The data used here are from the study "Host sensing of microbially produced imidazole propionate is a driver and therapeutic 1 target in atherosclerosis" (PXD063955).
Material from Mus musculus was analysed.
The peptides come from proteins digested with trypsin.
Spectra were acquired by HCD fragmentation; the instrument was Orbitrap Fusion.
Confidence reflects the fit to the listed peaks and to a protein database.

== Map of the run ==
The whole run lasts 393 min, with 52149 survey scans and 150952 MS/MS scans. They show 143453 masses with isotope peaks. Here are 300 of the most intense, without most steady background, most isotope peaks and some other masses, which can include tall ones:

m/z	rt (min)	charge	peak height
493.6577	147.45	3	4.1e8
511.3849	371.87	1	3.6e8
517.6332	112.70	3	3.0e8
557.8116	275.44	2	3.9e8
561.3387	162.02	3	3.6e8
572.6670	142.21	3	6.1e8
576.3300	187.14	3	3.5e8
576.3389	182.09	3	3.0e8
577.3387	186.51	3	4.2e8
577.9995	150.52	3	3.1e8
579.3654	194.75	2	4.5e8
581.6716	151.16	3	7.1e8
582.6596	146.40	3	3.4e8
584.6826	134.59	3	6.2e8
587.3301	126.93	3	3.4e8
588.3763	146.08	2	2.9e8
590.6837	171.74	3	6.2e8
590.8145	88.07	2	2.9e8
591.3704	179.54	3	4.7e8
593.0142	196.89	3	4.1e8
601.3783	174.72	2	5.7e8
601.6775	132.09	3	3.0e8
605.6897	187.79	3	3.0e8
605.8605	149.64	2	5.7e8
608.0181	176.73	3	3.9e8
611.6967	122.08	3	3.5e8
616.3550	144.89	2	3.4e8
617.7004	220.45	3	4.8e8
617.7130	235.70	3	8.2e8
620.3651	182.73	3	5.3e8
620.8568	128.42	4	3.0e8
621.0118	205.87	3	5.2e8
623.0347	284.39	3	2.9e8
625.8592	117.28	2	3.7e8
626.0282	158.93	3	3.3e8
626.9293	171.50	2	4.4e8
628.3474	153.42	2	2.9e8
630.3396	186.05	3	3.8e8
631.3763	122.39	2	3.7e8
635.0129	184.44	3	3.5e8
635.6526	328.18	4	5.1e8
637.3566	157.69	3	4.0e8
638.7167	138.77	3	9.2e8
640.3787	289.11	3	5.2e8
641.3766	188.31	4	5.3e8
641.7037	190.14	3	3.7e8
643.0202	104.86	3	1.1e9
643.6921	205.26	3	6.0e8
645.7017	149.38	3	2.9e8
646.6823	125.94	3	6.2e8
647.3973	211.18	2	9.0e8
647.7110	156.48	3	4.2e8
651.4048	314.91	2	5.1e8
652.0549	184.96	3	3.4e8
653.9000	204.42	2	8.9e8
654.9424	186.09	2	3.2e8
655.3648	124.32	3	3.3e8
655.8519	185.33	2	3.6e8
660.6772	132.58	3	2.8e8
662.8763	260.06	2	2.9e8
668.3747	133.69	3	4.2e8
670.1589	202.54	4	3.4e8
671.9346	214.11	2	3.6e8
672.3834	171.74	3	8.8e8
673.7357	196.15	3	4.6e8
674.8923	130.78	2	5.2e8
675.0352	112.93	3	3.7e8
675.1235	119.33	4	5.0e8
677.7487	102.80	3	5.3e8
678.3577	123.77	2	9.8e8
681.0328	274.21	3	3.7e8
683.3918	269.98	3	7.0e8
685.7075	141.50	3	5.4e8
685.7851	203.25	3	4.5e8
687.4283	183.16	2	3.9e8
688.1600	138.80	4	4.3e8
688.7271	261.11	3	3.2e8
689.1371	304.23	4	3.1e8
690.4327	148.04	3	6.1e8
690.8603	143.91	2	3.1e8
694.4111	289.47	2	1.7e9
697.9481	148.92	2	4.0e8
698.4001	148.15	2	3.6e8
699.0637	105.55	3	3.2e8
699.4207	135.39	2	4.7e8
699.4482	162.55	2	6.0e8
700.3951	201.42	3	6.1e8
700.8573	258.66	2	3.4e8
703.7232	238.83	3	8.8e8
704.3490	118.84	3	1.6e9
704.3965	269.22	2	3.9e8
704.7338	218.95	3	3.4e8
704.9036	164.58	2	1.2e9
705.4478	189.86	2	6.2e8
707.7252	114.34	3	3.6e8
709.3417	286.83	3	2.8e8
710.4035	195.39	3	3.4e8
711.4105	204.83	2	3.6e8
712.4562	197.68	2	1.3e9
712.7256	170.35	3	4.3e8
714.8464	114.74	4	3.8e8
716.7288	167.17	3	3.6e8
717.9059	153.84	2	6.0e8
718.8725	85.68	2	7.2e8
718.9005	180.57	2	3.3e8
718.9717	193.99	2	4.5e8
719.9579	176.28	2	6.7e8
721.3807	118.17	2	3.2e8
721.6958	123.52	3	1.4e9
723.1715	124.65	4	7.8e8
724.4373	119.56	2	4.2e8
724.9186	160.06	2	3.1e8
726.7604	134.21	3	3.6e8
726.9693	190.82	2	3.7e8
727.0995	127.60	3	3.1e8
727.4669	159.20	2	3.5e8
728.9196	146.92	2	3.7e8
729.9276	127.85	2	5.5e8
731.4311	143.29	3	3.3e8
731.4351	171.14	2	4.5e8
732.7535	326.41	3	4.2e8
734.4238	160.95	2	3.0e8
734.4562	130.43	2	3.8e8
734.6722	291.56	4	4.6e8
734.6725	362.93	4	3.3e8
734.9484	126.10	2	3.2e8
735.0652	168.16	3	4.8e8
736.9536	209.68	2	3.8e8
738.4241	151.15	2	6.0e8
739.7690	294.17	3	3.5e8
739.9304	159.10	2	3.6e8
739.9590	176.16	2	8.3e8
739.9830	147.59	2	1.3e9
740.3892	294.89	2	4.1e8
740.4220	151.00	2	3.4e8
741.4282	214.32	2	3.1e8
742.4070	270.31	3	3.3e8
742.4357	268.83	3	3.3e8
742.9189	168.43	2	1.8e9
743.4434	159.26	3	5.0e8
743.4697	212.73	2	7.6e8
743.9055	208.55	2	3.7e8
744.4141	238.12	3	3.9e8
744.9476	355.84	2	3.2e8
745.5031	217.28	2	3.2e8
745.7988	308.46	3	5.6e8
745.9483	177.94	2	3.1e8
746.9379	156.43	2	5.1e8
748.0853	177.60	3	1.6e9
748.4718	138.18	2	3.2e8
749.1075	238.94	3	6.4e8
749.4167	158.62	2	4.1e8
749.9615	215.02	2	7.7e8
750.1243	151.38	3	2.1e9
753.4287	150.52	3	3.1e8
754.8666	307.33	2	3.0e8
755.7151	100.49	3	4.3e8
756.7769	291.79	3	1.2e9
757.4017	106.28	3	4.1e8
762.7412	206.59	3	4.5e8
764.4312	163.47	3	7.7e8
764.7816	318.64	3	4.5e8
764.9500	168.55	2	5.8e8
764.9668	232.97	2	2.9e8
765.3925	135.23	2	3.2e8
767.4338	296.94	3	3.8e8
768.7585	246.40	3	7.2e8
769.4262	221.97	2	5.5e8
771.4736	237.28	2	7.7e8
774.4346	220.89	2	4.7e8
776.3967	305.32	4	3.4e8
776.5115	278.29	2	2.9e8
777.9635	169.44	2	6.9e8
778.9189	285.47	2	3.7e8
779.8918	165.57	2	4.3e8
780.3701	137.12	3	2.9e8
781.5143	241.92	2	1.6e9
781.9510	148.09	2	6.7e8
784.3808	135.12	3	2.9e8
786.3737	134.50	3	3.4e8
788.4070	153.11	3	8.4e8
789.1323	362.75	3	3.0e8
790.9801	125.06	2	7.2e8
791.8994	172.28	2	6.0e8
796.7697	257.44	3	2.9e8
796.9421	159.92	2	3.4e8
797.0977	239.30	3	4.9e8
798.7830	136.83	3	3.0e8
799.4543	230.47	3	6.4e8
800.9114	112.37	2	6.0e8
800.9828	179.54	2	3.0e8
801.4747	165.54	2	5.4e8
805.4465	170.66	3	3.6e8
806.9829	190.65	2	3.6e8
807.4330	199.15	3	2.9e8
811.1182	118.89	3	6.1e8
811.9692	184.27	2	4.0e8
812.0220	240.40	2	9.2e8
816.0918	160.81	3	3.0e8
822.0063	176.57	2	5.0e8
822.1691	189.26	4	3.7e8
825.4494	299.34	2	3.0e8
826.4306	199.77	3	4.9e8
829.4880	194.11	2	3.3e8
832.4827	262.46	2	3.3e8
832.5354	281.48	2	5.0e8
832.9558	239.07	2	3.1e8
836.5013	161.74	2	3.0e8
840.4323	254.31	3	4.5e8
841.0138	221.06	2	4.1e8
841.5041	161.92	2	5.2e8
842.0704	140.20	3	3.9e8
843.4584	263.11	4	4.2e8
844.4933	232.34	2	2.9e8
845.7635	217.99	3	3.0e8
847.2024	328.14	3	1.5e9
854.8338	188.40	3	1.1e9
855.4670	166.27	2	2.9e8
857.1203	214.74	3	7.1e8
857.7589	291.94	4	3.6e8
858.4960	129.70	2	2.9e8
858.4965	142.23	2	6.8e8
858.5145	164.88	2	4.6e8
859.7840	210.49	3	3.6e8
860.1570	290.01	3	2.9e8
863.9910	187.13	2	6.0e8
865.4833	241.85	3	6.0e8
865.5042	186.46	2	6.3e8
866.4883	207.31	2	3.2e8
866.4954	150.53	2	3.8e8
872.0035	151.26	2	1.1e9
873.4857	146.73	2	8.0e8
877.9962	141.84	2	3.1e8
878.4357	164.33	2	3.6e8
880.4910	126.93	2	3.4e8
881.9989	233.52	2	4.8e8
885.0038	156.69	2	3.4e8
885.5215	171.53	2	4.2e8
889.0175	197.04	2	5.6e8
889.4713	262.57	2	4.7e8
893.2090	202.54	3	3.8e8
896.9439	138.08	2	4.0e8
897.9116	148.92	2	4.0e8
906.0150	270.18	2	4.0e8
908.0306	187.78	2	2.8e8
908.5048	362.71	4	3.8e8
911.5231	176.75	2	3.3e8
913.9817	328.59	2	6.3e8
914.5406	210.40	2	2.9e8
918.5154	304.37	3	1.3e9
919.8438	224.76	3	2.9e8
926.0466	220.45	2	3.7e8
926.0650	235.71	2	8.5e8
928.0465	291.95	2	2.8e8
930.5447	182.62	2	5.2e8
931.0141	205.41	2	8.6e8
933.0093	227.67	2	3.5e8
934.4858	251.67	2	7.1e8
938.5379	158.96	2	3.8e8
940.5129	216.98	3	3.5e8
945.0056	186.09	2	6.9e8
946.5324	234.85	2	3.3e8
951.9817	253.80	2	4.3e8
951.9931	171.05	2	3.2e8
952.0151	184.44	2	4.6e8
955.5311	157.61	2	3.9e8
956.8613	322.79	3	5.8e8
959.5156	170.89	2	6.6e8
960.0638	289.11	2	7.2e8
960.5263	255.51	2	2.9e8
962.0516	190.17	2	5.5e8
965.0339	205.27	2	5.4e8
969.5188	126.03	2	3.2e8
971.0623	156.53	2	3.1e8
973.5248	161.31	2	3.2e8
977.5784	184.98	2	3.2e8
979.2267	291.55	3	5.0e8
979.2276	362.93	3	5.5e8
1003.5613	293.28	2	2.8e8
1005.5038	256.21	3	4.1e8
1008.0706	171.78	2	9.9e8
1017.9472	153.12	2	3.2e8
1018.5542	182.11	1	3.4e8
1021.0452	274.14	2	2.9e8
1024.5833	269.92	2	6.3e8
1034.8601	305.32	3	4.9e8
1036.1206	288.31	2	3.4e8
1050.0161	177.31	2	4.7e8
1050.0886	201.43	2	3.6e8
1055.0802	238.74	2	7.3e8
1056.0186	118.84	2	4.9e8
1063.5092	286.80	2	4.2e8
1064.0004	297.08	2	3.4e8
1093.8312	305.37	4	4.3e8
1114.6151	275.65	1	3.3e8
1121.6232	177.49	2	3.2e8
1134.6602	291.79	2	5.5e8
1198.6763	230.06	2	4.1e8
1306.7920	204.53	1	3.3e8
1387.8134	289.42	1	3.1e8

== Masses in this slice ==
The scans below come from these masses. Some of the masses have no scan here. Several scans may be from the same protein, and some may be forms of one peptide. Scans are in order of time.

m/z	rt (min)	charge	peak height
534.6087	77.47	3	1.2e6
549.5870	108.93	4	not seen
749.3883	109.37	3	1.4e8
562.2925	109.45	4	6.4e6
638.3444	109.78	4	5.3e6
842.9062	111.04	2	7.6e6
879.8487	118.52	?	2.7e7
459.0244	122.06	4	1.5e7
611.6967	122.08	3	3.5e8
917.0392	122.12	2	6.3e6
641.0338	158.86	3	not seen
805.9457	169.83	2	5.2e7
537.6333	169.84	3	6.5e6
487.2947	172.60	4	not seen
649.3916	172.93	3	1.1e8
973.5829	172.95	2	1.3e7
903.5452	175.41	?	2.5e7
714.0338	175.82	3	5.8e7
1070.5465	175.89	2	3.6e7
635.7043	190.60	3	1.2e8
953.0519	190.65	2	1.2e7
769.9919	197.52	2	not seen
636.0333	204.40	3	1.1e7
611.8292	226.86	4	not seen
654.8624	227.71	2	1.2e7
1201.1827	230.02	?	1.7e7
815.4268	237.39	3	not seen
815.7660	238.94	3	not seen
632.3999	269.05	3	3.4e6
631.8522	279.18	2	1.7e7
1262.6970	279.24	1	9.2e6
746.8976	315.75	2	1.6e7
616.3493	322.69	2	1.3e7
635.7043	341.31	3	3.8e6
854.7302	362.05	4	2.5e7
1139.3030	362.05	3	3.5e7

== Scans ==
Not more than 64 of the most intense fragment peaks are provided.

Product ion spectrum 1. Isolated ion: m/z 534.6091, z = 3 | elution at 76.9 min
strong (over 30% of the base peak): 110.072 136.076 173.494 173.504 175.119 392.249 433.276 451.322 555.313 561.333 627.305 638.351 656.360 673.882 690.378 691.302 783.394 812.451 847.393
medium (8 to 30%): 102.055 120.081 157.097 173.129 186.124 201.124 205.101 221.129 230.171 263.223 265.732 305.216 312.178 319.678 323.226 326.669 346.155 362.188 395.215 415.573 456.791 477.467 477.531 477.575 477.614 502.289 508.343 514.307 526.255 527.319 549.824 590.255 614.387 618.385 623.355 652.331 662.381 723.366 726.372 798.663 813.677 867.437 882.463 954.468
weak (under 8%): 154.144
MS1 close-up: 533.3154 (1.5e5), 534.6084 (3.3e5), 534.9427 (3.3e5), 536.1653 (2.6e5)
Assigned peaks:
immonium H: 110.072
immonium Y: 136.076
y1: 175.119
whole tag: 305.216
y2: 312.178
y5 2+: 346.155
b1: 392.249
y3-CH4SO: 395.215
y4-CH4SO: 526.255
a2: 527.319
b2: 555.313
y4: 590.255
y5-CH4SO: 627.305
b3-H2O: 638.351
b3: 656.360
y5: 691.302
y6-CH4SO: 726.372
y7-CH4SO: 783.394
b5: 812.451
y7: 847.393
y8-CH4SO: 882.463
Candidate: (+304.21)-SYTVGVTMM(+15.99)HR
Estimated confidence: more likely than not, 65%
Other candidates: (+304.21)-SYTVGVTM(+15.99)MHR - less likely, 35%
From: Serpin H1 (Serpinh1, P19324)

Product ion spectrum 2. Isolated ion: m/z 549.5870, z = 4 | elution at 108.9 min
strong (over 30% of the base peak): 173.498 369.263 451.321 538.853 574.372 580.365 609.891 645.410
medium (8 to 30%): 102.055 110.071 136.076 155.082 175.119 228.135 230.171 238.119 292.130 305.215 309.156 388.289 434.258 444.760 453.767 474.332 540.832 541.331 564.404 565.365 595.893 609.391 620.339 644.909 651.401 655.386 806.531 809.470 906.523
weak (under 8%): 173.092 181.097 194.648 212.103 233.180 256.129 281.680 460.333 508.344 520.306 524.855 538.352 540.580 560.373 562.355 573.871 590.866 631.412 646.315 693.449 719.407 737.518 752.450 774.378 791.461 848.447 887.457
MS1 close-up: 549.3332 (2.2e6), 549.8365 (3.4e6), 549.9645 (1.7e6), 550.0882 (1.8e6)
Assigned peaks:
immonium E: 102.055
int PG: 155.082
int TA: 173.092
int PGT-H2O: 238.119
int PGT: 256.129
y2-H2O 2+: 281.680
whole tag: 305.215
b1 2+: 369.263
y6-H2O 2+: 444.760
y1: 451.321
y6 2+: 453.767
b3 2+: 474.332
b4 2+: 538.853
y2-H2O: 562.355
b5-H2O 2+: 565.365
b5 2+: 574.372
y2: 580.365
b6 2+: 609.891
b7 2+: 645.410
y3: 651.401
b1: 737.518
y4: 752.450
y5-H2O: 791.461
y5: 809.470
y6: 906.523
Candidate: (+304.21)-K(+304.21)PLEAAAPGTAEK(+304.21)
Estimated confidence: almost certain, 99%
From: Serpin H1 (Serpinh1, P19324)

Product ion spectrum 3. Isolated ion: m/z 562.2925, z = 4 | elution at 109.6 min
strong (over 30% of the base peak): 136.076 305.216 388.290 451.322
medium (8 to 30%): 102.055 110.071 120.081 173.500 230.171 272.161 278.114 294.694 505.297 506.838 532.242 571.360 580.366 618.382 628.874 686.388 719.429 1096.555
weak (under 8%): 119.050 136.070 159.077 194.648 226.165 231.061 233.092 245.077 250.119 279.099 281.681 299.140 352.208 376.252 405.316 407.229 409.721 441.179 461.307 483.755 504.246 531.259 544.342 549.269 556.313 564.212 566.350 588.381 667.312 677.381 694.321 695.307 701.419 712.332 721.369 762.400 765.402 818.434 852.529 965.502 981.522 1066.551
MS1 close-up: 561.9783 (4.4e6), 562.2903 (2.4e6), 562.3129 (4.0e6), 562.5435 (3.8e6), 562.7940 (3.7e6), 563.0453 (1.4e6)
Assigned peaks:
immonium E: 102.055
immonium Y: 136.076
b2: 159.077
y1 2+: 226.165
int DD: 231.061
int DE: 245.077
int YN-CO: 250.119
b3: 272.161
int YN: 278.114
int YD: 279.099
y2-H2O 2+: 281.681
whole tag: 305.216
int YNY: 441.179
y1: 451.322
y3 2+: 506.838
b5-H2O: 531.259
b5-NH3: 532.242
b5: 549.269
y4 2+: 571.360
y2: 580.366
y5 2+: 628.874
y6-H2O 2+: 677.381
y6 2+: 686.388
b6-H2O: 694.321
b6-NH3: 695.307
b6: 712.332
Candidate: TGLYNYYDDEK(+304.21)EK(+304.21)
Estimated confidence: almost certain, 99%
From: Serpin H1 (Serpinh1, P19324)

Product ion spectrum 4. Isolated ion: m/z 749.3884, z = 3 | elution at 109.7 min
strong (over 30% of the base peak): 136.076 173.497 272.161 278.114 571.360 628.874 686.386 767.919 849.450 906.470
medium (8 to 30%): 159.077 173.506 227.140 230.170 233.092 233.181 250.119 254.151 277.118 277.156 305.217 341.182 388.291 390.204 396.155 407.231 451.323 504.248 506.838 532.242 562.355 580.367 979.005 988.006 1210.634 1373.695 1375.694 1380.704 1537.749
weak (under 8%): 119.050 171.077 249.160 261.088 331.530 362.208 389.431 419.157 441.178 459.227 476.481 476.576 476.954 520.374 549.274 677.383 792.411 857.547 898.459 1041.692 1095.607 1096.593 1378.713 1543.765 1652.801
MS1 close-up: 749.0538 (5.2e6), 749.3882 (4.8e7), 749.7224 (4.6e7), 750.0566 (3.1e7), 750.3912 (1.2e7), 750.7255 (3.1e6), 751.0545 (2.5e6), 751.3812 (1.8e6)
The same neutral mass as scan 3, in a different charge state and at about the same time. The peaks in common include that scan's b3, b5, y1, y2, y3 2+, y4 2+, y5 2+ and y6 2+.
Assigned peaks:
immonium Y: 136.076
b2: 159.077
int LY-CO: 249.160
int YN-CO: 250.119
b3-H2O: 254.151
b3: 272.161
int LY: 277.156
int YN: 278.114
whole tag: 305.217
int YNY: 441.178
y1: 451.323
y3 2+: 506.838
b5-NH3: 532.242
b5: 549.274
y2-H2O: 562.355
y4 2+: 571.360
y2: 580.367
y5 2+: 628.874
y6-H2O 2+: 677.383
y6 2+: 686.386
y7 2+: 767.919
int DDEK(+304.21): 792.411
y8 2+: 849.450
y9 2+: 906.470
y10-H2O 2+: 979.005
y10 2+: 988.006
Candidate: TGLYNYYDDEK(+304.21)EK(+304.21)
Estimated confidence: almost certain, 99%
From: Serpin H1 (Serpinh1, P19324)

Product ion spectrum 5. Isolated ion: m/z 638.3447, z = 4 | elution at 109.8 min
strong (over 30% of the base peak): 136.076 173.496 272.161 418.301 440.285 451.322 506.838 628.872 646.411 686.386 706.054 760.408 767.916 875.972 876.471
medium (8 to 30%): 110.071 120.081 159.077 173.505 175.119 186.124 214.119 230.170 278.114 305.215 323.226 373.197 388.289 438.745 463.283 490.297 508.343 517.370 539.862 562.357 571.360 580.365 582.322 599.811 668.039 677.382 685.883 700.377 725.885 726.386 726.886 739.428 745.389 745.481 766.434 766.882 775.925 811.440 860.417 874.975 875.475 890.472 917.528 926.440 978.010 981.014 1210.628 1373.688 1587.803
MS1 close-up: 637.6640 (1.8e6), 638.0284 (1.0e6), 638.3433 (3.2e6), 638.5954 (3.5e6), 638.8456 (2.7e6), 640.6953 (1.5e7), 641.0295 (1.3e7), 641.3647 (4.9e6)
Relative to scan 4, this peptide measures about 304.21 Da heavier. Shared peaks include that scan's y1, y2, y3 2+, y4 2+, y5 2+, y6 2+ and y7 2+. Shifted by that mass: that scan's b2 to 463.283.
Assigned peaks:
immonium Y: 136.076
whole tag: 305.215
y1: 451.322
b2: 463.283
y3 2+: 506.838
y2-H2O: 562.357
y4 2+: 571.360
y2: 580.365
y5 2+: 628.872
y6-H2O 2+: 677.382
y6 2+: 686.386
b4: 739.428
y7 2+: 767.916
Candidate: (+304.21)-TGLYNYYDDEK(+304.21)EK(+304.21)
Estimated confidence: almost certain, 99%
From: Serpin H1 (Serpinh1, P19324)

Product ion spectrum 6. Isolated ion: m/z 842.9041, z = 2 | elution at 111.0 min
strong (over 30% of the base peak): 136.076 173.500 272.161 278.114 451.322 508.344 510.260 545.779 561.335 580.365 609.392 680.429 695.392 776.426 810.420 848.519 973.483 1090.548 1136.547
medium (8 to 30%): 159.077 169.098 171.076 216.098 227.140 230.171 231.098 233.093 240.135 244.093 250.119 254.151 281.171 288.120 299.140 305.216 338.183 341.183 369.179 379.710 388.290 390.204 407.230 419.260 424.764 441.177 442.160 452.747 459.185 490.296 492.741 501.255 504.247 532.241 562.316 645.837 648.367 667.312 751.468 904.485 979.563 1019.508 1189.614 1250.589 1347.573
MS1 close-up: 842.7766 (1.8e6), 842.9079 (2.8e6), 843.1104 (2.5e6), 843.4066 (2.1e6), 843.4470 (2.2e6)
Relative to scan 3, the neutral mass is about 561.35 Da lighter. Recurring here: that scan's b2, b3, y1 and y2.
Assigned peaks:
immonium Y: 136.076
b2: 159.077
b3-H2O: 254.151
b3: 272.161
whole tag: 305.216
int YNY: 441.177
int YYD: 442.160
y1: 451.322
b5-NH3: 532.241
y2: 580.365
y3: 695.392
y4: 810.420
y5: 973.483
y6: 1136.547
y7: 1250.589
Candidate: TGLYNYYDDEK(+304.21)
Estimated confidence: almost certain, 99%
From: Serpin H1 (Serpinh1, P19324)

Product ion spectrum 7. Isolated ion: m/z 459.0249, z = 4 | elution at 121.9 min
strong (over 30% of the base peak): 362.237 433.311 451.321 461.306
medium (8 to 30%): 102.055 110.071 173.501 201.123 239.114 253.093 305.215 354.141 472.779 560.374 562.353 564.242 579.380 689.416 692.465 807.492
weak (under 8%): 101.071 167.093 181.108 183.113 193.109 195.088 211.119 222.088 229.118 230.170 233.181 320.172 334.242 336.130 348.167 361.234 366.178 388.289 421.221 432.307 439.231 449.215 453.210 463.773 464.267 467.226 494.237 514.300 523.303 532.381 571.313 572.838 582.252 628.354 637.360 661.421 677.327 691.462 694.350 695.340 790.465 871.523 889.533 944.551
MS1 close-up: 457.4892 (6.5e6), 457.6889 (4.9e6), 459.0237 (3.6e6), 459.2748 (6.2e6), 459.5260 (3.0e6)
Assigned peaks:
immonium Q: 101.071
immonium E: 102.055
immonium H: 110.071
int VT-H2O: 183.113
int VT: 201.123
int TH-CO: 211.119
int VE: 229.118
int TH: 239.114
int HD: 253.093
whole tag: 305.215
a1: 334.242
int THD-H2O: 336.130
int THD: 354.141
b1: 362.237
int HDL: 366.178
a2: 433.311
y1: 451.321
int VTHD: 453.210
b2: 461.306
y5-H2O 2+: 463.773
y5-NH3 2+: 464.267
int EVTH: 467.226
y5 2+: 472.779
int HDLQ: 494.237
y6-H2O 2+: 514.300
y6 2+: 523.303
a3: 532.381
b3: 560.374
y2-NH3: 562.353
b8 2+: 571.313
y7 2+: 572.838
y2: 579.380
y8-H2O 2+: 628.354
y8 2+: 637.360
a4: 661.421
b4: 689.416
y3: 692.465
y4-NH3: 790.465
y4: 807.492
b6-H2O: 871.523
b6: 889.533
y5: 944.551
Candidate: (+304.21)-GVVEVTHDLQK(+304.21)
Estimated confidence: almost certain, 99%
From: Serpin H1 (Serpinh1, P19324)

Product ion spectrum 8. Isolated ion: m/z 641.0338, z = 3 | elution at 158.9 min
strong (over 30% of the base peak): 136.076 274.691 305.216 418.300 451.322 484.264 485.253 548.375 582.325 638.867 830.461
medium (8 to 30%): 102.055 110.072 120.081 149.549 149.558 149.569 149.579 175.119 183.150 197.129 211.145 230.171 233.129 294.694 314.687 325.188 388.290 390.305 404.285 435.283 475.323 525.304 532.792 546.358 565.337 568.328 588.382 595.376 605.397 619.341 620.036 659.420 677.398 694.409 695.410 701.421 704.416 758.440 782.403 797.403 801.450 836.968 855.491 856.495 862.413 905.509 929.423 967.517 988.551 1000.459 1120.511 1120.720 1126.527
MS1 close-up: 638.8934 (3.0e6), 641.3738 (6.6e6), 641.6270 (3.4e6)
Assigned peaks:
immonium E: 102.055
immonium H: 110.072
y2 2+: 294.694
whole tag: 305.216
a1: 390.305
b1: 418.300
y5 2+: 435.283
y1: 451.322
b2: 546.358
y2: 588.382
y3: 659.420
b3: 677.398
b5: 905.509
b6-CH4SO: 988.551
Candidate: (+304.21)-LQMVEM(+15.99)PLAHK(+304.21)
Estimated confidence: almost certain, 99%
From: Serpin H1 (Serpinh1, P19324)
Likely co-fragmented peptide: (+304.21)-ENAYPWPYGSK(+304.21) [z=3] - y3 595.376, b3 619.341, y4 758.440, b4 782.403, y5 855.491

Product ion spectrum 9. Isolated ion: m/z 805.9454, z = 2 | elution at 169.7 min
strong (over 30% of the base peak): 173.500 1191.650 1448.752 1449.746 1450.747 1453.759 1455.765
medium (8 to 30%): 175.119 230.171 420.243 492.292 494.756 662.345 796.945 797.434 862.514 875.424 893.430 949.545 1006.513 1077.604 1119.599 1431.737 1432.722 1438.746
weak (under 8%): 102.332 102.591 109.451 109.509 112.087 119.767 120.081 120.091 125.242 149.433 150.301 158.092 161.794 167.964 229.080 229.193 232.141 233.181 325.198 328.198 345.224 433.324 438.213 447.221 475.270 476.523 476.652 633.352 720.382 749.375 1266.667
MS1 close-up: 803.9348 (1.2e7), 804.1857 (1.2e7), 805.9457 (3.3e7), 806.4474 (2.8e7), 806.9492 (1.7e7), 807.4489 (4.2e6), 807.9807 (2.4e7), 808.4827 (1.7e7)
Assigned peaks:
immonium R-NH3: 112.087
immonium F: 120.081
y1-NH3: 158.092
y1: 175.119
y2: 232.141
y3-NH3: 328.198
y3: 345.224
b1: 420.243
y4: 492.292
b3: 662.345
b4: 749.375
prec-H2O 2+: 796.945
prec-NH3 2+: 797.434
y8: 862.514
b6-H2O: 875.424
b6: 893.430
y9: 949.545
b7: 1006.513
y10: 1077.604
b8: 1119.599
y11: 1191.650
b9: 1266.667
Candidate: (+304.21)-DNQSGSLLFIGR
Estimated confidence: almost certain, 99%
From: Serpin H1 (Serpinh1, P19324)

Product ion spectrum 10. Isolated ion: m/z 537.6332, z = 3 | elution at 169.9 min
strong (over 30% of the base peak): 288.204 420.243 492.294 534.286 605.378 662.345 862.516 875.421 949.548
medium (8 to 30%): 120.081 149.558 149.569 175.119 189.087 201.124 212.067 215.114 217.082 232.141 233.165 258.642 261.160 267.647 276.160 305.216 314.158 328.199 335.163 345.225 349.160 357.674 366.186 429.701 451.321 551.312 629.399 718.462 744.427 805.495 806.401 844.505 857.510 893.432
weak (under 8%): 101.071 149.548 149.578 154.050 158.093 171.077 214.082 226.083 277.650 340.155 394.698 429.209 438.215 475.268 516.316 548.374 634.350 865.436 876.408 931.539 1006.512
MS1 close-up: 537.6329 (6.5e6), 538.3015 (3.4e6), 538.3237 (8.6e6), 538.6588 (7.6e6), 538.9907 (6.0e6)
Same neutral mass as scan 9, at another charge and at about the same time. Shared peaks include that scan's b6, b7, y1, y2, y3, y4, y8 and y9.
Assigned peaks:
immonium Q: 101.071
immonium F: 120.081
y1-NH3: 158.093
y1: 175.119
int SL: 201.124
y2-NH3: 215.114
y2: 232.141
int LF-CO: 233.165
int LF: 261.160
whole tag: 305.216
y3-NH3: 328.199
y3: 345.225
b1: 420.243
y4: 492.294
b2: 534.286
y5: 605.378
a3: 634.350
b3: 662.345
y6: 718.462
y7: 805.495
b5: 806.401
y8-H2O: 844.505
y8: 862.516
a6: 865.436
b6-H2O: 875.421
b6-NH3: 876.408
b6: 893.432
y9-H2O: 931.539
y9: 949.548
b7: 1006.512
Candidate: (+304.21)-DNQSGSLLFIGR
Estimated confidence: almost certain, 99%
From: Serpin H1 (Serpinh1, P19324)

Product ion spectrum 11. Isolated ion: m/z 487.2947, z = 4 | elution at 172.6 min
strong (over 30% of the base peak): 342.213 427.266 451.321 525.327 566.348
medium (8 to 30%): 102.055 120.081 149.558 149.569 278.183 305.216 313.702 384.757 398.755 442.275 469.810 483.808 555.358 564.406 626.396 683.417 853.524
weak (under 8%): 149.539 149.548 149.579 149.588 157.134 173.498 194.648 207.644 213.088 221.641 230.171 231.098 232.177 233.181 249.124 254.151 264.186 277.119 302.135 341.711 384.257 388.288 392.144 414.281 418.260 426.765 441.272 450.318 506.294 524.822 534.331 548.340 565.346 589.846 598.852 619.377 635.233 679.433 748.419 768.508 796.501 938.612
Assigned peaks:
immonium E: 102.055
int TE-H2O: 213.088
b1 2+: 221.641
int TE: 231.098
b2 2+: 278.183
int TEA: 302.135
whole tag: 305.216
b3 2+: 313.702
b4 2+: 342.213
b5 2+: 398.755
a1: 414.281
b6-H2O 2+: 418.260
b6 2+: 427.266
b1: 442.275
y1: 451.321
b7 2+: 483.808
b8-H2O 2+: 525.327
b8 2+: 534.331
y2-H2O: 548.340
b2: 555.358
y2: 566.348
b9-H2O 2+: 589.846
b9 2+: 598.852
b3: 626.396
y3: 679.433
b4: 683.417
a5: 768.508
b5: 796.501
b6: 853.524
Candidate: (+304.21)-HLAGLGLTEAIDK(+304.21)
Estimated confidence: almost certain, 99%
From: Serpin H1 (Serpinh1, P19324)

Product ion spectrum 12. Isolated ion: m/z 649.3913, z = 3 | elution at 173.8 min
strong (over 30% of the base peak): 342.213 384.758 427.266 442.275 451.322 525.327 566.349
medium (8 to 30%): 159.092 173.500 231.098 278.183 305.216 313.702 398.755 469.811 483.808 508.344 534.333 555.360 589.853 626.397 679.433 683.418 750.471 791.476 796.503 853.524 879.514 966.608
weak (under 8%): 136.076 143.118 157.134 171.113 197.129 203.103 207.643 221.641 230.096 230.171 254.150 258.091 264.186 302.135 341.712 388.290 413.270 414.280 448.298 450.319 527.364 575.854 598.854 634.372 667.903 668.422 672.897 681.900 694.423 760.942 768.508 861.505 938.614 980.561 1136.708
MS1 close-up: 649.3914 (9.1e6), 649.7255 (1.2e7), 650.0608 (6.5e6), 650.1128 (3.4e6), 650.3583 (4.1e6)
Same neutral mass as scan 11, at another charge. Recurring here: that scan's b6, b6 2+, b7 2+, b8 2+, b9 2+, y1, y2 and y3.
Assigned peaks:
int GL-CO: 143.118
int GL: 171.113
int TE-CO: 203.103
b1 2+: 221.641
int TE: 231.098
b2 2+: 278.183
int TEA: 302.135
whole tag: 305.216
b3 2+: 313.702
b4 2+: 342.213
b5 2+: 398.755
a1: 414.280
b6 2+: 427.266
b1: 442.275
y1: 451.322
b7 2+: 483.808
b8-H2O 2+: 525.327
a2: 527.364
b8 2+: 534.333
b2: 555.360
y2: 566.349
b9-H2O 2+: 589.853
b9 2+: 598.854
b3: 626.397
b10 2+: 634.372
y3: 679.433
b4: 683.418
y4: 750.471
a5: 768.508
b5: 796.503
b6: 853.524
y5-H2O: 861.505
y5: 879.514
a7: 938.614
b7: 966.608
y6: 980.561
Candidate: (+304.21)-HLAGLGLTEAIDK(+304.21)
Estimated confidence: almost certain, 99%
From: Serpin H1 (Serpinh1, P19324)

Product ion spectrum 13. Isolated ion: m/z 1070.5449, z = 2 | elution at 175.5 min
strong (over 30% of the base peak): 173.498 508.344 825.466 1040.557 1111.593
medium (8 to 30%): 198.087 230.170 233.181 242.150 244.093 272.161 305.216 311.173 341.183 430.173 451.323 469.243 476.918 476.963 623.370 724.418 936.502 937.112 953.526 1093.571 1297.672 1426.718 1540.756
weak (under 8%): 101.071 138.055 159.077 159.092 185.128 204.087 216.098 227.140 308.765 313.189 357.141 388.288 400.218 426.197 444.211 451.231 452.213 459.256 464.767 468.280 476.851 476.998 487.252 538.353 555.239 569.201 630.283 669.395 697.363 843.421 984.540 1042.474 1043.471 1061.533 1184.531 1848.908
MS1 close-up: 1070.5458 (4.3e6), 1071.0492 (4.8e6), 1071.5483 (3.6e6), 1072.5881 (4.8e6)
Assigned peaks:
immonium Q: 101.071
b2: 159.077
immonium W: 159.092
int AL: 185.128
int QS-H2O: 198.087
int QS: 216.098
int LQ: 242.150
int NE: 244.093
b3: 272.161
whole tag: 305.216
int ALQ: 313.189
b4: 400.218
int NEW: 430.173
int SINE: 444.211
y1: 451.323
a5: 459.256
b5-H2O: 469.243
b5: 487.252
y2: 508.344
y3: 623.370
y4: 724.418
y5: 825.466
b8: 843.421
y6-NH3: 936.502
y6: 953.526
y7: 1040.557
y8: 1111.593
y9: 1297.672
y10: 1426.718
y11: 1540.756
Candidate: SALQSINEWASQTTDGK(+304.21)
Estimated confidence: almost certain, 99%
From: Serpin H1 (Serpinh1, P19324)

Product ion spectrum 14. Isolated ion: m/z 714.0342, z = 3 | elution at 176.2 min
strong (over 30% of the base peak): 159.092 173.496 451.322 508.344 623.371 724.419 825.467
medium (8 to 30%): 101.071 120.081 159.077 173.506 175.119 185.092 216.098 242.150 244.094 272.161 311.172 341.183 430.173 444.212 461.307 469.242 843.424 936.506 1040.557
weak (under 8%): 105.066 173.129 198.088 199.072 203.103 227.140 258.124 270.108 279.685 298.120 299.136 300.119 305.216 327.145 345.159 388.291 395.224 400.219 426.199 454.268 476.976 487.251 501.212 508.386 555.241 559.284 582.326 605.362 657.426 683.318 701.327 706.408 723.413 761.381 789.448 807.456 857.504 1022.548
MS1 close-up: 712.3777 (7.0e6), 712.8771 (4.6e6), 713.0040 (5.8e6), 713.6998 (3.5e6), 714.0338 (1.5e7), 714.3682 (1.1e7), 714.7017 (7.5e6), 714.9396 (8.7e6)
The same neutral mass as scan 13, in a different charge state. Recurring here: that scan's b5, b8, y1, y2, y3, y4, y5 and y7.
Assigned peaks:
immonium Q: 101.071
b2: 159.077
immonium W: 159.092
int TT-H2O: 185.092
int QS-H2O: 198.088
int TT: 203.103
int QS: 216.098
int LQ: 242.150
int NE: 244.094
int WA: 258.124
b3: 272.161
whole tag: 305.216
int WAS-H2O: 327.145
int WAS: 345.159
b4: 400.219
int NEW: 430.173
int SINE: 444.212
y1: 451.322
b5-H2O: 469.242
b5: 487.251
int NEWA: 501.212
y2: 508.344
b6-H2O: 582.326
y3-H2O: 605.362
y3: 623.371
y4-H2O: 706.408
y4: 724.419
y5-H2O: 807.456
y5: 825.467
b8: 843.424
y6-NH3: 936.506
y7-H2O: 1022.548
y7: 1040.557
Candidate: SALQSINEWASQTTDGK(+304.21)
Estimated confidence: almost certain, 99%
From: Serpin H1 (Serpinh1, P19324)

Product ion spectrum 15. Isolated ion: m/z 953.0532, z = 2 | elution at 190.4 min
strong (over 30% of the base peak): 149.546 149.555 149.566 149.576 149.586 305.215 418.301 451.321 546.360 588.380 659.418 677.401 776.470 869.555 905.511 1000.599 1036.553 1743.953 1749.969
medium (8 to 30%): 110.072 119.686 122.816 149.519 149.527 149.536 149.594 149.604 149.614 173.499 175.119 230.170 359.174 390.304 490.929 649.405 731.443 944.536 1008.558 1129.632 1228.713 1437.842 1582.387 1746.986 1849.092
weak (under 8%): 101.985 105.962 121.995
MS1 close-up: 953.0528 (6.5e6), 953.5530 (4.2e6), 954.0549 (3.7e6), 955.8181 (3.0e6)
Compared with scan 8, this peptide measures about 15.99 Da lighter. The peaks in common include that scan's b1, b2, b3, b5, y1, y2 and y3.
Assigned peaks:
immonium H: 110.072
whole tag: 305.215
int QMV: 359.174
a1: 390.304
b1: 418.301
y1: 451.321
b2: 546.360
y2: 588.380
a3: 649.405
y3: 659.418
b3: 677.401
b4: 776.470
y5: 869.555
b5: 905.511
prec-NH3 2+: 944.536
y6: 1000.599
a6: 1008.558
b6: 1036.553
y7: 1129.632
y8: 1228.713
Candidate: (+304.21)-LQMVEMPLAHK(+304.21)
Estimated confidence: almost certain, 99%
From: Serpin H1 (Serpinh1, P19324)

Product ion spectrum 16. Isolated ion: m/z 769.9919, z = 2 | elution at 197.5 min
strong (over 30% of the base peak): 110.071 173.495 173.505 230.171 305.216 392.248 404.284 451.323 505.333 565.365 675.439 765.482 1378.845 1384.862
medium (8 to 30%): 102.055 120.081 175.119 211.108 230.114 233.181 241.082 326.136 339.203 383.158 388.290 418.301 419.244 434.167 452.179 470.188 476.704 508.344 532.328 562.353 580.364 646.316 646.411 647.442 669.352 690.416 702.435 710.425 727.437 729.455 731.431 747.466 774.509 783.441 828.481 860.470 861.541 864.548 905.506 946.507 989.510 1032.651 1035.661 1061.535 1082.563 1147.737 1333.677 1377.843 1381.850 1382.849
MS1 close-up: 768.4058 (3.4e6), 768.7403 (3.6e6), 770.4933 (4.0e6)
Assigned peaks:
whole tag: 305.216
b1: 392.248
y1: 451.323
b2: 505.333
y2: 508.344
b3: 562.353
y3: 565.365
a4: 647.442
b4: 675.439
y5-H2O: 747.466
y5: 765.482
b5: 774.509
b6: 861.541
y6: 864.548
y9: 1147.737
Candidate: (+304.21)-SLGLVSLGGK(+304.21)
Estimated confidence: almost certain, 99%
From: Serpin H1 (Serpinh1, P19324)

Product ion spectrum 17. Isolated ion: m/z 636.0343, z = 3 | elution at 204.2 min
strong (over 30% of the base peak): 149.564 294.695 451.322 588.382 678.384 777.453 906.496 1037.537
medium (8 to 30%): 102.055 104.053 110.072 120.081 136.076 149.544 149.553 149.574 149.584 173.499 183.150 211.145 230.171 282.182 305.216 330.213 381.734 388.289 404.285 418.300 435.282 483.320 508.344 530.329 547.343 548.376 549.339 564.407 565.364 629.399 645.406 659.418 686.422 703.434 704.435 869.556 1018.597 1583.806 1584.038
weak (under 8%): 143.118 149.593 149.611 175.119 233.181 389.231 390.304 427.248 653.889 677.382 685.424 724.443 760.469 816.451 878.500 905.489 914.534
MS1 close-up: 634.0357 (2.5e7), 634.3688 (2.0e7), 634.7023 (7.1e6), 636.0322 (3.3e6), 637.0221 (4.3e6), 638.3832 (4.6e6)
Compared with scan 15, the neutral mass is about 0.99 Da heavier. The peaks in common include scan 15's b1, y1, y2, y3 and y5. Shifted by that mass: that scan's b2 to 547.343, b3 to 678.384, b4 to 777.453, b5 to 906.496, b6 to 1037.537.
Assigned peaks:
immonium E: 102.055
immonium M: 104.053
immonium H: 110.072
int PL-CO: 183.150
int PL: 211.145
int PLA: 282.182
y2 2+: 294.695
whole tag: 305.216
y3 2+: 330.213
a1: 390.304
b1: 418.300
y5 2+: 435.282
y1: 451.322
b2: 547.343
y2: 588.382
y3: 659.418
b3: 678.384
b4: 777.453
y5: 869.556
a5: 878.500
b5: 906.496
b6: 1037.537
Candidate: (+304.21)-LQ(+0.98)MVEMPLAHK(+304.21)
Estimated confidence: almost certain, 99%
From: Serpin H1 (Serpinh1, P19324)

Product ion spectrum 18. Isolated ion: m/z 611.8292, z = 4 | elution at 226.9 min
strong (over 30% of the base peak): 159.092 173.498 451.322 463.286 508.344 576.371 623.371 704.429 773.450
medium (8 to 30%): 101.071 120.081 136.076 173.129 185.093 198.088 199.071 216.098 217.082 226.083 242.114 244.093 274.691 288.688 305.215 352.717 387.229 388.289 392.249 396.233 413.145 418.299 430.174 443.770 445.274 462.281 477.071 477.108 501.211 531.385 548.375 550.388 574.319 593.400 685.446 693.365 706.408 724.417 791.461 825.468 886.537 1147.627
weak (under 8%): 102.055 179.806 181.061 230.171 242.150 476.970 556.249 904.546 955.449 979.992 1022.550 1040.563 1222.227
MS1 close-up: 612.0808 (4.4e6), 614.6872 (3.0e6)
Compared with scan 14, the neutral mass is about 304.21 Da heavier. Shared peaks include that scan's y1, y2, y3, y4, y5 and y7. Moved by the same mass: scan 14's b2 to 463.286, b3 to 576.371, b4 to 704.429, b5 to 791.461, b8 to 1147.627.
Assigned peaks:
immonium Q: 101.071
immonium E: 102.055
immonium W: 159.092
int QS-H2O: 198.088
int TD-H2O: 199.071
int QS: 216.098
int TD: 217.082
int NE-H2O: 226.083
int LQ: 242.150
int NE: 244.093
whole tag: 305.215
b1: 392.249
int NEW: 430.174
b2-H2O: 445.274
y1: 451.322
b2: 463.286
int NEWA: 501.211
y2: 508.344
a3: 548.375
b3: 576.371
y3: 623.371
b4: 704.429
y4-H2O: 706.408
y4: 724.417
b5-H2O: 773.450
b5: 791.461
y5: 825.468
b6-H2O: 886.537
b6: 904.546
y7-H2O: 1022.550
y7: 1040.563
b8: 1147.627
Candidate: (+304.21)-SALQSINEWASQTTDGK(+304.21)
Estimated confidence: almost certain, 99%
From: Serpin H1 (Serpinh1, P19324)

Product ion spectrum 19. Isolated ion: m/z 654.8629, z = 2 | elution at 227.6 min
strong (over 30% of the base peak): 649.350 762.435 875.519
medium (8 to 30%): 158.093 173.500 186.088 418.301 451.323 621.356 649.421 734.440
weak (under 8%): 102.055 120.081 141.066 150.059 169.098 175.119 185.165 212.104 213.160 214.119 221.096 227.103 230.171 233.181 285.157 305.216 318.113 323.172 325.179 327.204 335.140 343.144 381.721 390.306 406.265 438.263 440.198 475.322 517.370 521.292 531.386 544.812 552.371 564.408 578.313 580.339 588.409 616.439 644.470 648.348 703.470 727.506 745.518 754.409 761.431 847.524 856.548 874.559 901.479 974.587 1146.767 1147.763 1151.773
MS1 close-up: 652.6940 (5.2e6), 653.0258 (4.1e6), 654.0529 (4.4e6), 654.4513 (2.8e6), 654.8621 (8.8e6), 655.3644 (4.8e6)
Assigned peaks:
y1: 150.059
int NA-CO: 158.093
int LV-CO: 185.165
int NA: 186.088
int LV: 213.160
int VN: 214.119
y2: 221.096
int VNA: 285.157
whole tag: 305.216
y3-NH3: 318.113
int LVN: 327.204
y3: 335.140
b1: 406.265
b2: 521.292
b3: 578.313
a4: 621.356
b4: 649.350
a5: 734.440
b5: 762.435
a6: 847.524
b6: 875.519
b7: 974.587
Candidate: (+304.21)-TDGALLVNAM
Estimated confidence: almost certain, 99%
From: Serpin H1 (Serpinh1, P19324)

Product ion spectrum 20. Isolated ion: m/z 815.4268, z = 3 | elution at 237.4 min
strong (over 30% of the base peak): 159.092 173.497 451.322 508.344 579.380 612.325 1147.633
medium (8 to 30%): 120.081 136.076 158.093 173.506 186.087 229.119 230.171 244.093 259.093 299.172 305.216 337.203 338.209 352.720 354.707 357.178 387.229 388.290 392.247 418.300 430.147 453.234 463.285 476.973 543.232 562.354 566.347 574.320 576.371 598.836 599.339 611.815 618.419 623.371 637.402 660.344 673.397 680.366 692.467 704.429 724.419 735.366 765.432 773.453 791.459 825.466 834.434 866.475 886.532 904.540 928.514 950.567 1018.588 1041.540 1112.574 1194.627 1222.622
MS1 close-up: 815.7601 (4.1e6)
Same neutral mass as scan 18, at another charge, but 11 min later. Shared peaks include that scan's b5, b6, b8, y1, y2, y3, y4 and y5.
Assigned peaks:
immonium W: 159.092
whole tag: 305.216
int INE: 357.178
b1: 392.247
y1: 451.322
b2: 463.285
y2: 508.344
b3: 576.371
y3: 623.371
b4: 704.429
y4: 724.419
b5-H2O: 773.453
b5: 791.459
y5: 825.466
b6-H2O: 886.532
b6: 904.540
b7: 1018.588
b8: 1147.633
Candidate: (+304.21)-SALQSINEWASQTTDGK(+304.21)
Estimated confidence: highly likely, 90%
From: Serpin H1 (Serpinh1, P19324)

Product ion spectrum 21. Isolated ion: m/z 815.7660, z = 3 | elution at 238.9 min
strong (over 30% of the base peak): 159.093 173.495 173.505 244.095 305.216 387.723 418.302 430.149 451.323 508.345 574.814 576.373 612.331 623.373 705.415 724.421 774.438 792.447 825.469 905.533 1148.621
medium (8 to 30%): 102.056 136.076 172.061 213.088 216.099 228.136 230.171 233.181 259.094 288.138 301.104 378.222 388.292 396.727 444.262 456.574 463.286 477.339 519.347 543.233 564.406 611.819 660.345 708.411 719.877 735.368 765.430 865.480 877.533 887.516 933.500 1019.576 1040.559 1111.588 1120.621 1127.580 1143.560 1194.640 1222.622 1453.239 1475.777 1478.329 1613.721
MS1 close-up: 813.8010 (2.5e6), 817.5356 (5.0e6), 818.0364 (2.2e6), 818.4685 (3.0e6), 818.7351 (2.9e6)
Against scan 18, this peptide measures about 0.99 Da heavier. Recurring here: that scan's b2, b3, y1, y2, y3, y4, y5 and y7. Moved by the same mass: that scan's b4 to 705.415, b5 to 792.447, b6 to 905.533, b8 to 1148.621.
Assigned peaks:
immonium E: 102.056
immonium W: 159.093
int SQ: 216.099
int IN: 228.136
int NE: 244.095
whole tag: 305.216
y1: 451.323
b2: 463.286
y2: 508.345
b3: 576.373
y3: 623.373
b4: 705.415
y4: 724.421
b5-H2O: 774.438
b5: 792.447
y5: 825.469
a6: 877.533
b6-H2O: 887.516
b6: 905.533
b7: 1019.576
y7: 1040.559
a8: 1120.621
b8: 1148.621
Candidate: (+304.21)-SALQ(+0.98)SINEWASQTTDGK(+304.21)
Estimated confidence: almost certain, 99%
From: Serpin H1 (Serpinh1, P19324)

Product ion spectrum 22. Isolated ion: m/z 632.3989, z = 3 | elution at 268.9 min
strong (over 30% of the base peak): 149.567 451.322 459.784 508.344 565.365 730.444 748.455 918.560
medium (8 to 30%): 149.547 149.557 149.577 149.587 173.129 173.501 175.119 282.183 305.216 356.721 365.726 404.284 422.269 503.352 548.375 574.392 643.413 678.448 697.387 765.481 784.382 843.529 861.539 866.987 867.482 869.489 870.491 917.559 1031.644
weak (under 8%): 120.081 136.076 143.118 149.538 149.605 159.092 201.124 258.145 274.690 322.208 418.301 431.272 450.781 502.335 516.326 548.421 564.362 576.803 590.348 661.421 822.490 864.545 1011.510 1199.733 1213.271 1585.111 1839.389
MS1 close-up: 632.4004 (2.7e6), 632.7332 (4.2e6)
Compared with scan 16, this peptide measures about 356.21 Da heavier. Shared peaks include that scan's y1, y2, y3, y5 and y6. Shifted by that mass: scan 16's b1 to 748.455 (b5 here), b2 to 861.539 (b6 here), b3 to 918.560 (b7 here), b4 to 1031.644 (b8 here).
Assigned peaks:
int SL-CO: 173.129
int SL: 201.124
int VAS: 258.145
whole tag: 305.216
b1: 404.284
y1: 451.322
b2: 503.352
y2: 508.344
y3: 565.365
b3: 574.392
b4-H2O: 643.413
b4: 661.421
y4: 678.448
b5-H2O: 730.444
b5: 748.455
y5: 765.481
b6-H2O: 843.529
b6: 861.539
y6: 864.545
b7: 918.560
b8: 1031.644
b10-H2O: 1199.733
Candidate: (+304.21)-VVASSLGLVSLGGK(+304.21)
Estimated confidence: almost certain, 99%
From: Serpin H1 (Serpinh1, P19324)

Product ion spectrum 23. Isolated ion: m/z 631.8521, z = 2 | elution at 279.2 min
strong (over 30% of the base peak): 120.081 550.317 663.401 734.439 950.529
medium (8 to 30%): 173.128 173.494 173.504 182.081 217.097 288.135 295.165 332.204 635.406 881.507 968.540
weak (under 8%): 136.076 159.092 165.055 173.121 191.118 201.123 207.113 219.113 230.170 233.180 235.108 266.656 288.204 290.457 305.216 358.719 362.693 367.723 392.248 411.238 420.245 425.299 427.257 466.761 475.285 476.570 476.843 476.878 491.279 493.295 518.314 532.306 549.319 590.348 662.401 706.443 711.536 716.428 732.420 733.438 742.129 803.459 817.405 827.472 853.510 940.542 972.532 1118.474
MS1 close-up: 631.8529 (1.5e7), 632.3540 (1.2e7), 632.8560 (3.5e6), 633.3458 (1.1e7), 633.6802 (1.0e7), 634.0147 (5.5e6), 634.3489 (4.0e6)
Assigned peaks:
immonium F: 120.081
immonium Y: 136.076
int SL-CO: 173.128
y1: 182.081
int AF-CO: 191.118
int SL: 201.123
int FS-CO: 207.113
int FS-H2O: 217.097
int AF: 219.113
int FS: 235.108
y2: 295.165
whole tag: 305.216
b1: 392.248
b2-H2O: 475.285
b2: 493.295
b3-H2O: 532.306
b3: 550.317
a4: 635.406
b4: 663.401
a5: 706.443
b5-H2O: 716.428
b5: 734.439
a6: 853.510
b6: 881.507
a7: 940.542
b7-H2O: 950.529
b7: 968.540
Candidate: (+304.21)-STGLAFSLY
Estimated confidence: almost certain, 99%
From: Serpin H1 (Serpinh1, P19324)

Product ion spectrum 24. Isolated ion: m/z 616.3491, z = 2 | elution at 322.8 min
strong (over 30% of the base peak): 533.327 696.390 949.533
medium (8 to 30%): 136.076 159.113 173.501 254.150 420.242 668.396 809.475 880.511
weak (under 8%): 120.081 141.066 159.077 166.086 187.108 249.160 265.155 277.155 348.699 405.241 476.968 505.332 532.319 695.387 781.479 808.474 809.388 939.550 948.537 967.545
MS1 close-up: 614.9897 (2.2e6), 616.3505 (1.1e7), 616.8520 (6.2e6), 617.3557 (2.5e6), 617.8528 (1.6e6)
Assigned peaks:
immonium F: 120.081
immonium Y: 136.076
int AS-H2O: 141.066
int AS: 159.077
int SV-CO: 159.113
y1: 166.086
int SV: 187.108
int LY-CO: 249.160
y2: 265.155
int LY: 277.155
b1: 420.242
a2: 505.332
b2: 533.327
a3: 668.396
b3: 696.390
a4: 781.479
b4: 809.475
b5: 880.511
a6: 939.550
b6-H2O: 949.533
b6: 967.545
Candidate: (+304.21)-DLYLASVF
Estimated confidence: almost certain, 99%
From: Serpin H1 (Serpinh1, P19324)

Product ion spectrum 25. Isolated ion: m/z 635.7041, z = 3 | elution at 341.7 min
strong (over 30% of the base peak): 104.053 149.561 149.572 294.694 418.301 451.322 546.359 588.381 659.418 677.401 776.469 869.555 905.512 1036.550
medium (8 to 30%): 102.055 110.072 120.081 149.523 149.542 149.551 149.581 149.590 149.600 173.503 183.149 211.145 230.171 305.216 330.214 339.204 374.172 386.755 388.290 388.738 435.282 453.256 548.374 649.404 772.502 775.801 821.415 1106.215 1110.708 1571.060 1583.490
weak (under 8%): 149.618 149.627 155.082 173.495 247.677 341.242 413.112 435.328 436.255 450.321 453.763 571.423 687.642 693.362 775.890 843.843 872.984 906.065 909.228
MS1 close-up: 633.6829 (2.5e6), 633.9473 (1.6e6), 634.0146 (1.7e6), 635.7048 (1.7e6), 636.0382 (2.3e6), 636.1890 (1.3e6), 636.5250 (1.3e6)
Same neutral mass as scan 15, in a different charge state, but 151 min later. The peaks in common include scan 15's b3, b4, b5, b6, y1, y2, y3 and y5.
Assigned peaks:
immonium E: 102.055
immonium M: 104.053
immonium H: 110.072
int PL-CO: 183.149
int PL: 211.145
y2 2+: 294.694
whole tag: 305.216
y3 2+: 330.214
y4 2+: 386.755
b1: 418.301
y5 2+: 435.282
y1: 451.322
b2: 546.359
y2: 588.381
a3: 649.404
y3: 659.418
b3: 677.401
y4: 772.502
b4: 776.469
y5: 869.555
b5: 905.512
b6: 1036.550
Candidate: (+304.21)-LQMVEMPLAHK(+304.21)
Estimated confidence: almost certain, 99%
From: Serpin H1 (Serpinh1, P19324)

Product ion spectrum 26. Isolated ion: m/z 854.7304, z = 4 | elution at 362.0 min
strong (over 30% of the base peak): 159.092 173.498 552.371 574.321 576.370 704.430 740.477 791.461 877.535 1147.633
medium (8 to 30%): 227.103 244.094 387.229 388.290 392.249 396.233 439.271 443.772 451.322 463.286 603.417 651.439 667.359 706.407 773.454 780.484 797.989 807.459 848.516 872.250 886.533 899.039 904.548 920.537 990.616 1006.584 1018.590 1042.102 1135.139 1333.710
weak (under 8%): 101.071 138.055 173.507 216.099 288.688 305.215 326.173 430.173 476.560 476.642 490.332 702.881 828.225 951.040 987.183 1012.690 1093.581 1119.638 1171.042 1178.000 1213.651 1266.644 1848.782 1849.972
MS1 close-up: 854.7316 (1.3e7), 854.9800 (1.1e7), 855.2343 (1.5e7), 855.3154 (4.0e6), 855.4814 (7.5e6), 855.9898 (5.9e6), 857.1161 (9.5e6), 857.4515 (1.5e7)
Relative to scan 18, this peptide measures about 971.60 Da heavier. The peaks in common include scan 18's b1, b2, b3, b4, b5, b6, b8 and y1.
Assigned peaks:
immonium Q: 101.071
immonium W: 159.092
int QS: 216.099
int PE: 227.103
int NE: 244.094
whole tag: 305.215
int PEV: 326.173
b1: 392.249
int NEW: 430.173
y5 2+: 439.271
y1: 451.322
b2: 463.286
int GK(+304.21): 490.332
y2: 552.371
b3: 576.370
int GK(+304.21)L: 603.417
y3: 651.439
b4: 704.430
int TDGK(+304.21): 706.407
y8 2+: 740.477
b5-H2O: 773.454
y4: 780.484
b5: 791.461
y9 2+: 797.989
y10 2+: 848.516
y5: 877.535
b6-H2O: 886.533
y11 2+: 899.039
b6: 904.548
y6: 990.616
y13 2+: 1006.584
b7: 1018.590
y14 2+: 1042.102
a8: 1119.638
y15 2+: 1135.139
b8: 1147.633
b17 2+: 1213.651
b9: 1333.710
Candidate: (+304.21)-SALQSINEWASQTTDGK(+304.21)LPEVTK(+304.21)
Estimated confidence: almost certain, 99%
From: Serpin H1 (Serpinh1, P19324)

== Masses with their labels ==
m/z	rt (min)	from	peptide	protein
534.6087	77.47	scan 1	(+304.21)-SYTVGVTMM(+15.99)HR (site uncertain)	Serpinh1
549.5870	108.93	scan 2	(+304.21)-K(+304.21)PLEAAAPGTAEK(+304.21)	Serpinh1
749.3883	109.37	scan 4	TGLYNYYDDEK(+304.21)EK(+304.21)	Serpinh1
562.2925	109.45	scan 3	TGLYNYYDDEK(+304.21)EK(+304.21)	Serpinh1
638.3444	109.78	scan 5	(+304.21)-TGLYNYYDDEK(+304.21)EK(+304.21)	Serpinh1
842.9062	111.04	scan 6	TGLYNYYDDEK(+304.21)	Serpinh1
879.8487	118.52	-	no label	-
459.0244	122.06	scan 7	(+304.21)-GVVEVTHDLQK(+304.21)	Serpinh1
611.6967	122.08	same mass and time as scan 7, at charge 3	(+304.21)-GVVEVTHDLQK(+304.21)	Serpinh1
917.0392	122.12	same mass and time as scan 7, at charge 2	(+304.21)-GVVEVTHDLQK(+304.21)	Serpinh1
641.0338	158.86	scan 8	(+304.21)-LQMVEM(+15.99)PLAHK(+304.21)	Serpinh1
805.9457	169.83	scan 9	(+304.21)-DNQSGSLLFIGR	Serpinh1
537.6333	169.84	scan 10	(+304.21)-DNQSGSLLFIGR	Serpinh1
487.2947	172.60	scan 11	(+304.21)-HLAGLGLTEAIDK(+304.21)	Serpinh1
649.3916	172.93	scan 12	(+304.21)-HLAGLGLTEAIDK(+304.21)	Serpinh1
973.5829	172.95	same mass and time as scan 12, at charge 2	(+304.21)-HLAGLGLTEAIDK(+304.21)	Serpinh1
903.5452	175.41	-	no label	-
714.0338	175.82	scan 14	SALQSINEWASQTTDGK(+304.21)	Serpinh1
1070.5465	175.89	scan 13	SALQSINEWASQTTDGK(+304.21)	Serpinh1
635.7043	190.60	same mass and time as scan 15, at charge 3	(+304.21)-LQMVEMPLAHK(+304.21)	Serpinh1
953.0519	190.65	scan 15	(+304.21)-LQMVEMPLAHK(+304.21)	Serpinh1
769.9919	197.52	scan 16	(+304.21)-SLGLVSLGGK(+304.21)	Serpinh1
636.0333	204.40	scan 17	(+304.21)-LQ(+0.98)MVEMPLAHK(+304.21)	Serpinh1
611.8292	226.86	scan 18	(+304.21)-SALQSINEWASQTTDGK(+304.21)	Serpinh1
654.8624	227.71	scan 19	(+304.21)-TDGALLVNAM	Serpinh1
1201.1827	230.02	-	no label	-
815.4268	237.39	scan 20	(+304.21)-SALQSINEWASQTTDGK(+304.21)	Serpinh1
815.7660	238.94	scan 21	(+304.21)-SALQ(+0.98)SINEWASQTTDGK(+304.21)	Serpinh1
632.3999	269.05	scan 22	(+304.21)-VVASSLGLVSLGGK(+304.21)	Serpinh1
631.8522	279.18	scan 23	(+304.21)-STGLAFSLY	Serpinh1
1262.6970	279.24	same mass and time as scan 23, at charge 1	(+304.21)-STGLAFSLY	Serpinh1
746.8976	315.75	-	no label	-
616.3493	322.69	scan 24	(+304.21)-DLYLASVF	Serpinh1
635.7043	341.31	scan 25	(+304.21)-LQMVEMPLAHK(+304.21)	Serpinh1
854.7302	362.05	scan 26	(+304.21)-SALQSINEWASQTTDGK(+304.21)LPEVTK(+304.21)	Serpinh1
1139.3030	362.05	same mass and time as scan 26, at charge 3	(+304.21)-SALQSINEWASQTTDGK(+304.21)LPEVTK(+304.21)	Serpinh1

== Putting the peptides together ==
- Scans 1, 2, 3, 4, 5, 6, 7, 8, 9, 10, 11, 12, 13, 14, 15, 16, 17, 18, 19, 20, 21, 22, 23, 24, 25 and 26: 15 peptides of Serpin H1 (Serpinh1, P19324). These scans cover residues 22-34, 46-54, 72-85, 167-189, 194-203, 228-262, 308-331, 344-351 and 393-404 of its 417 residues.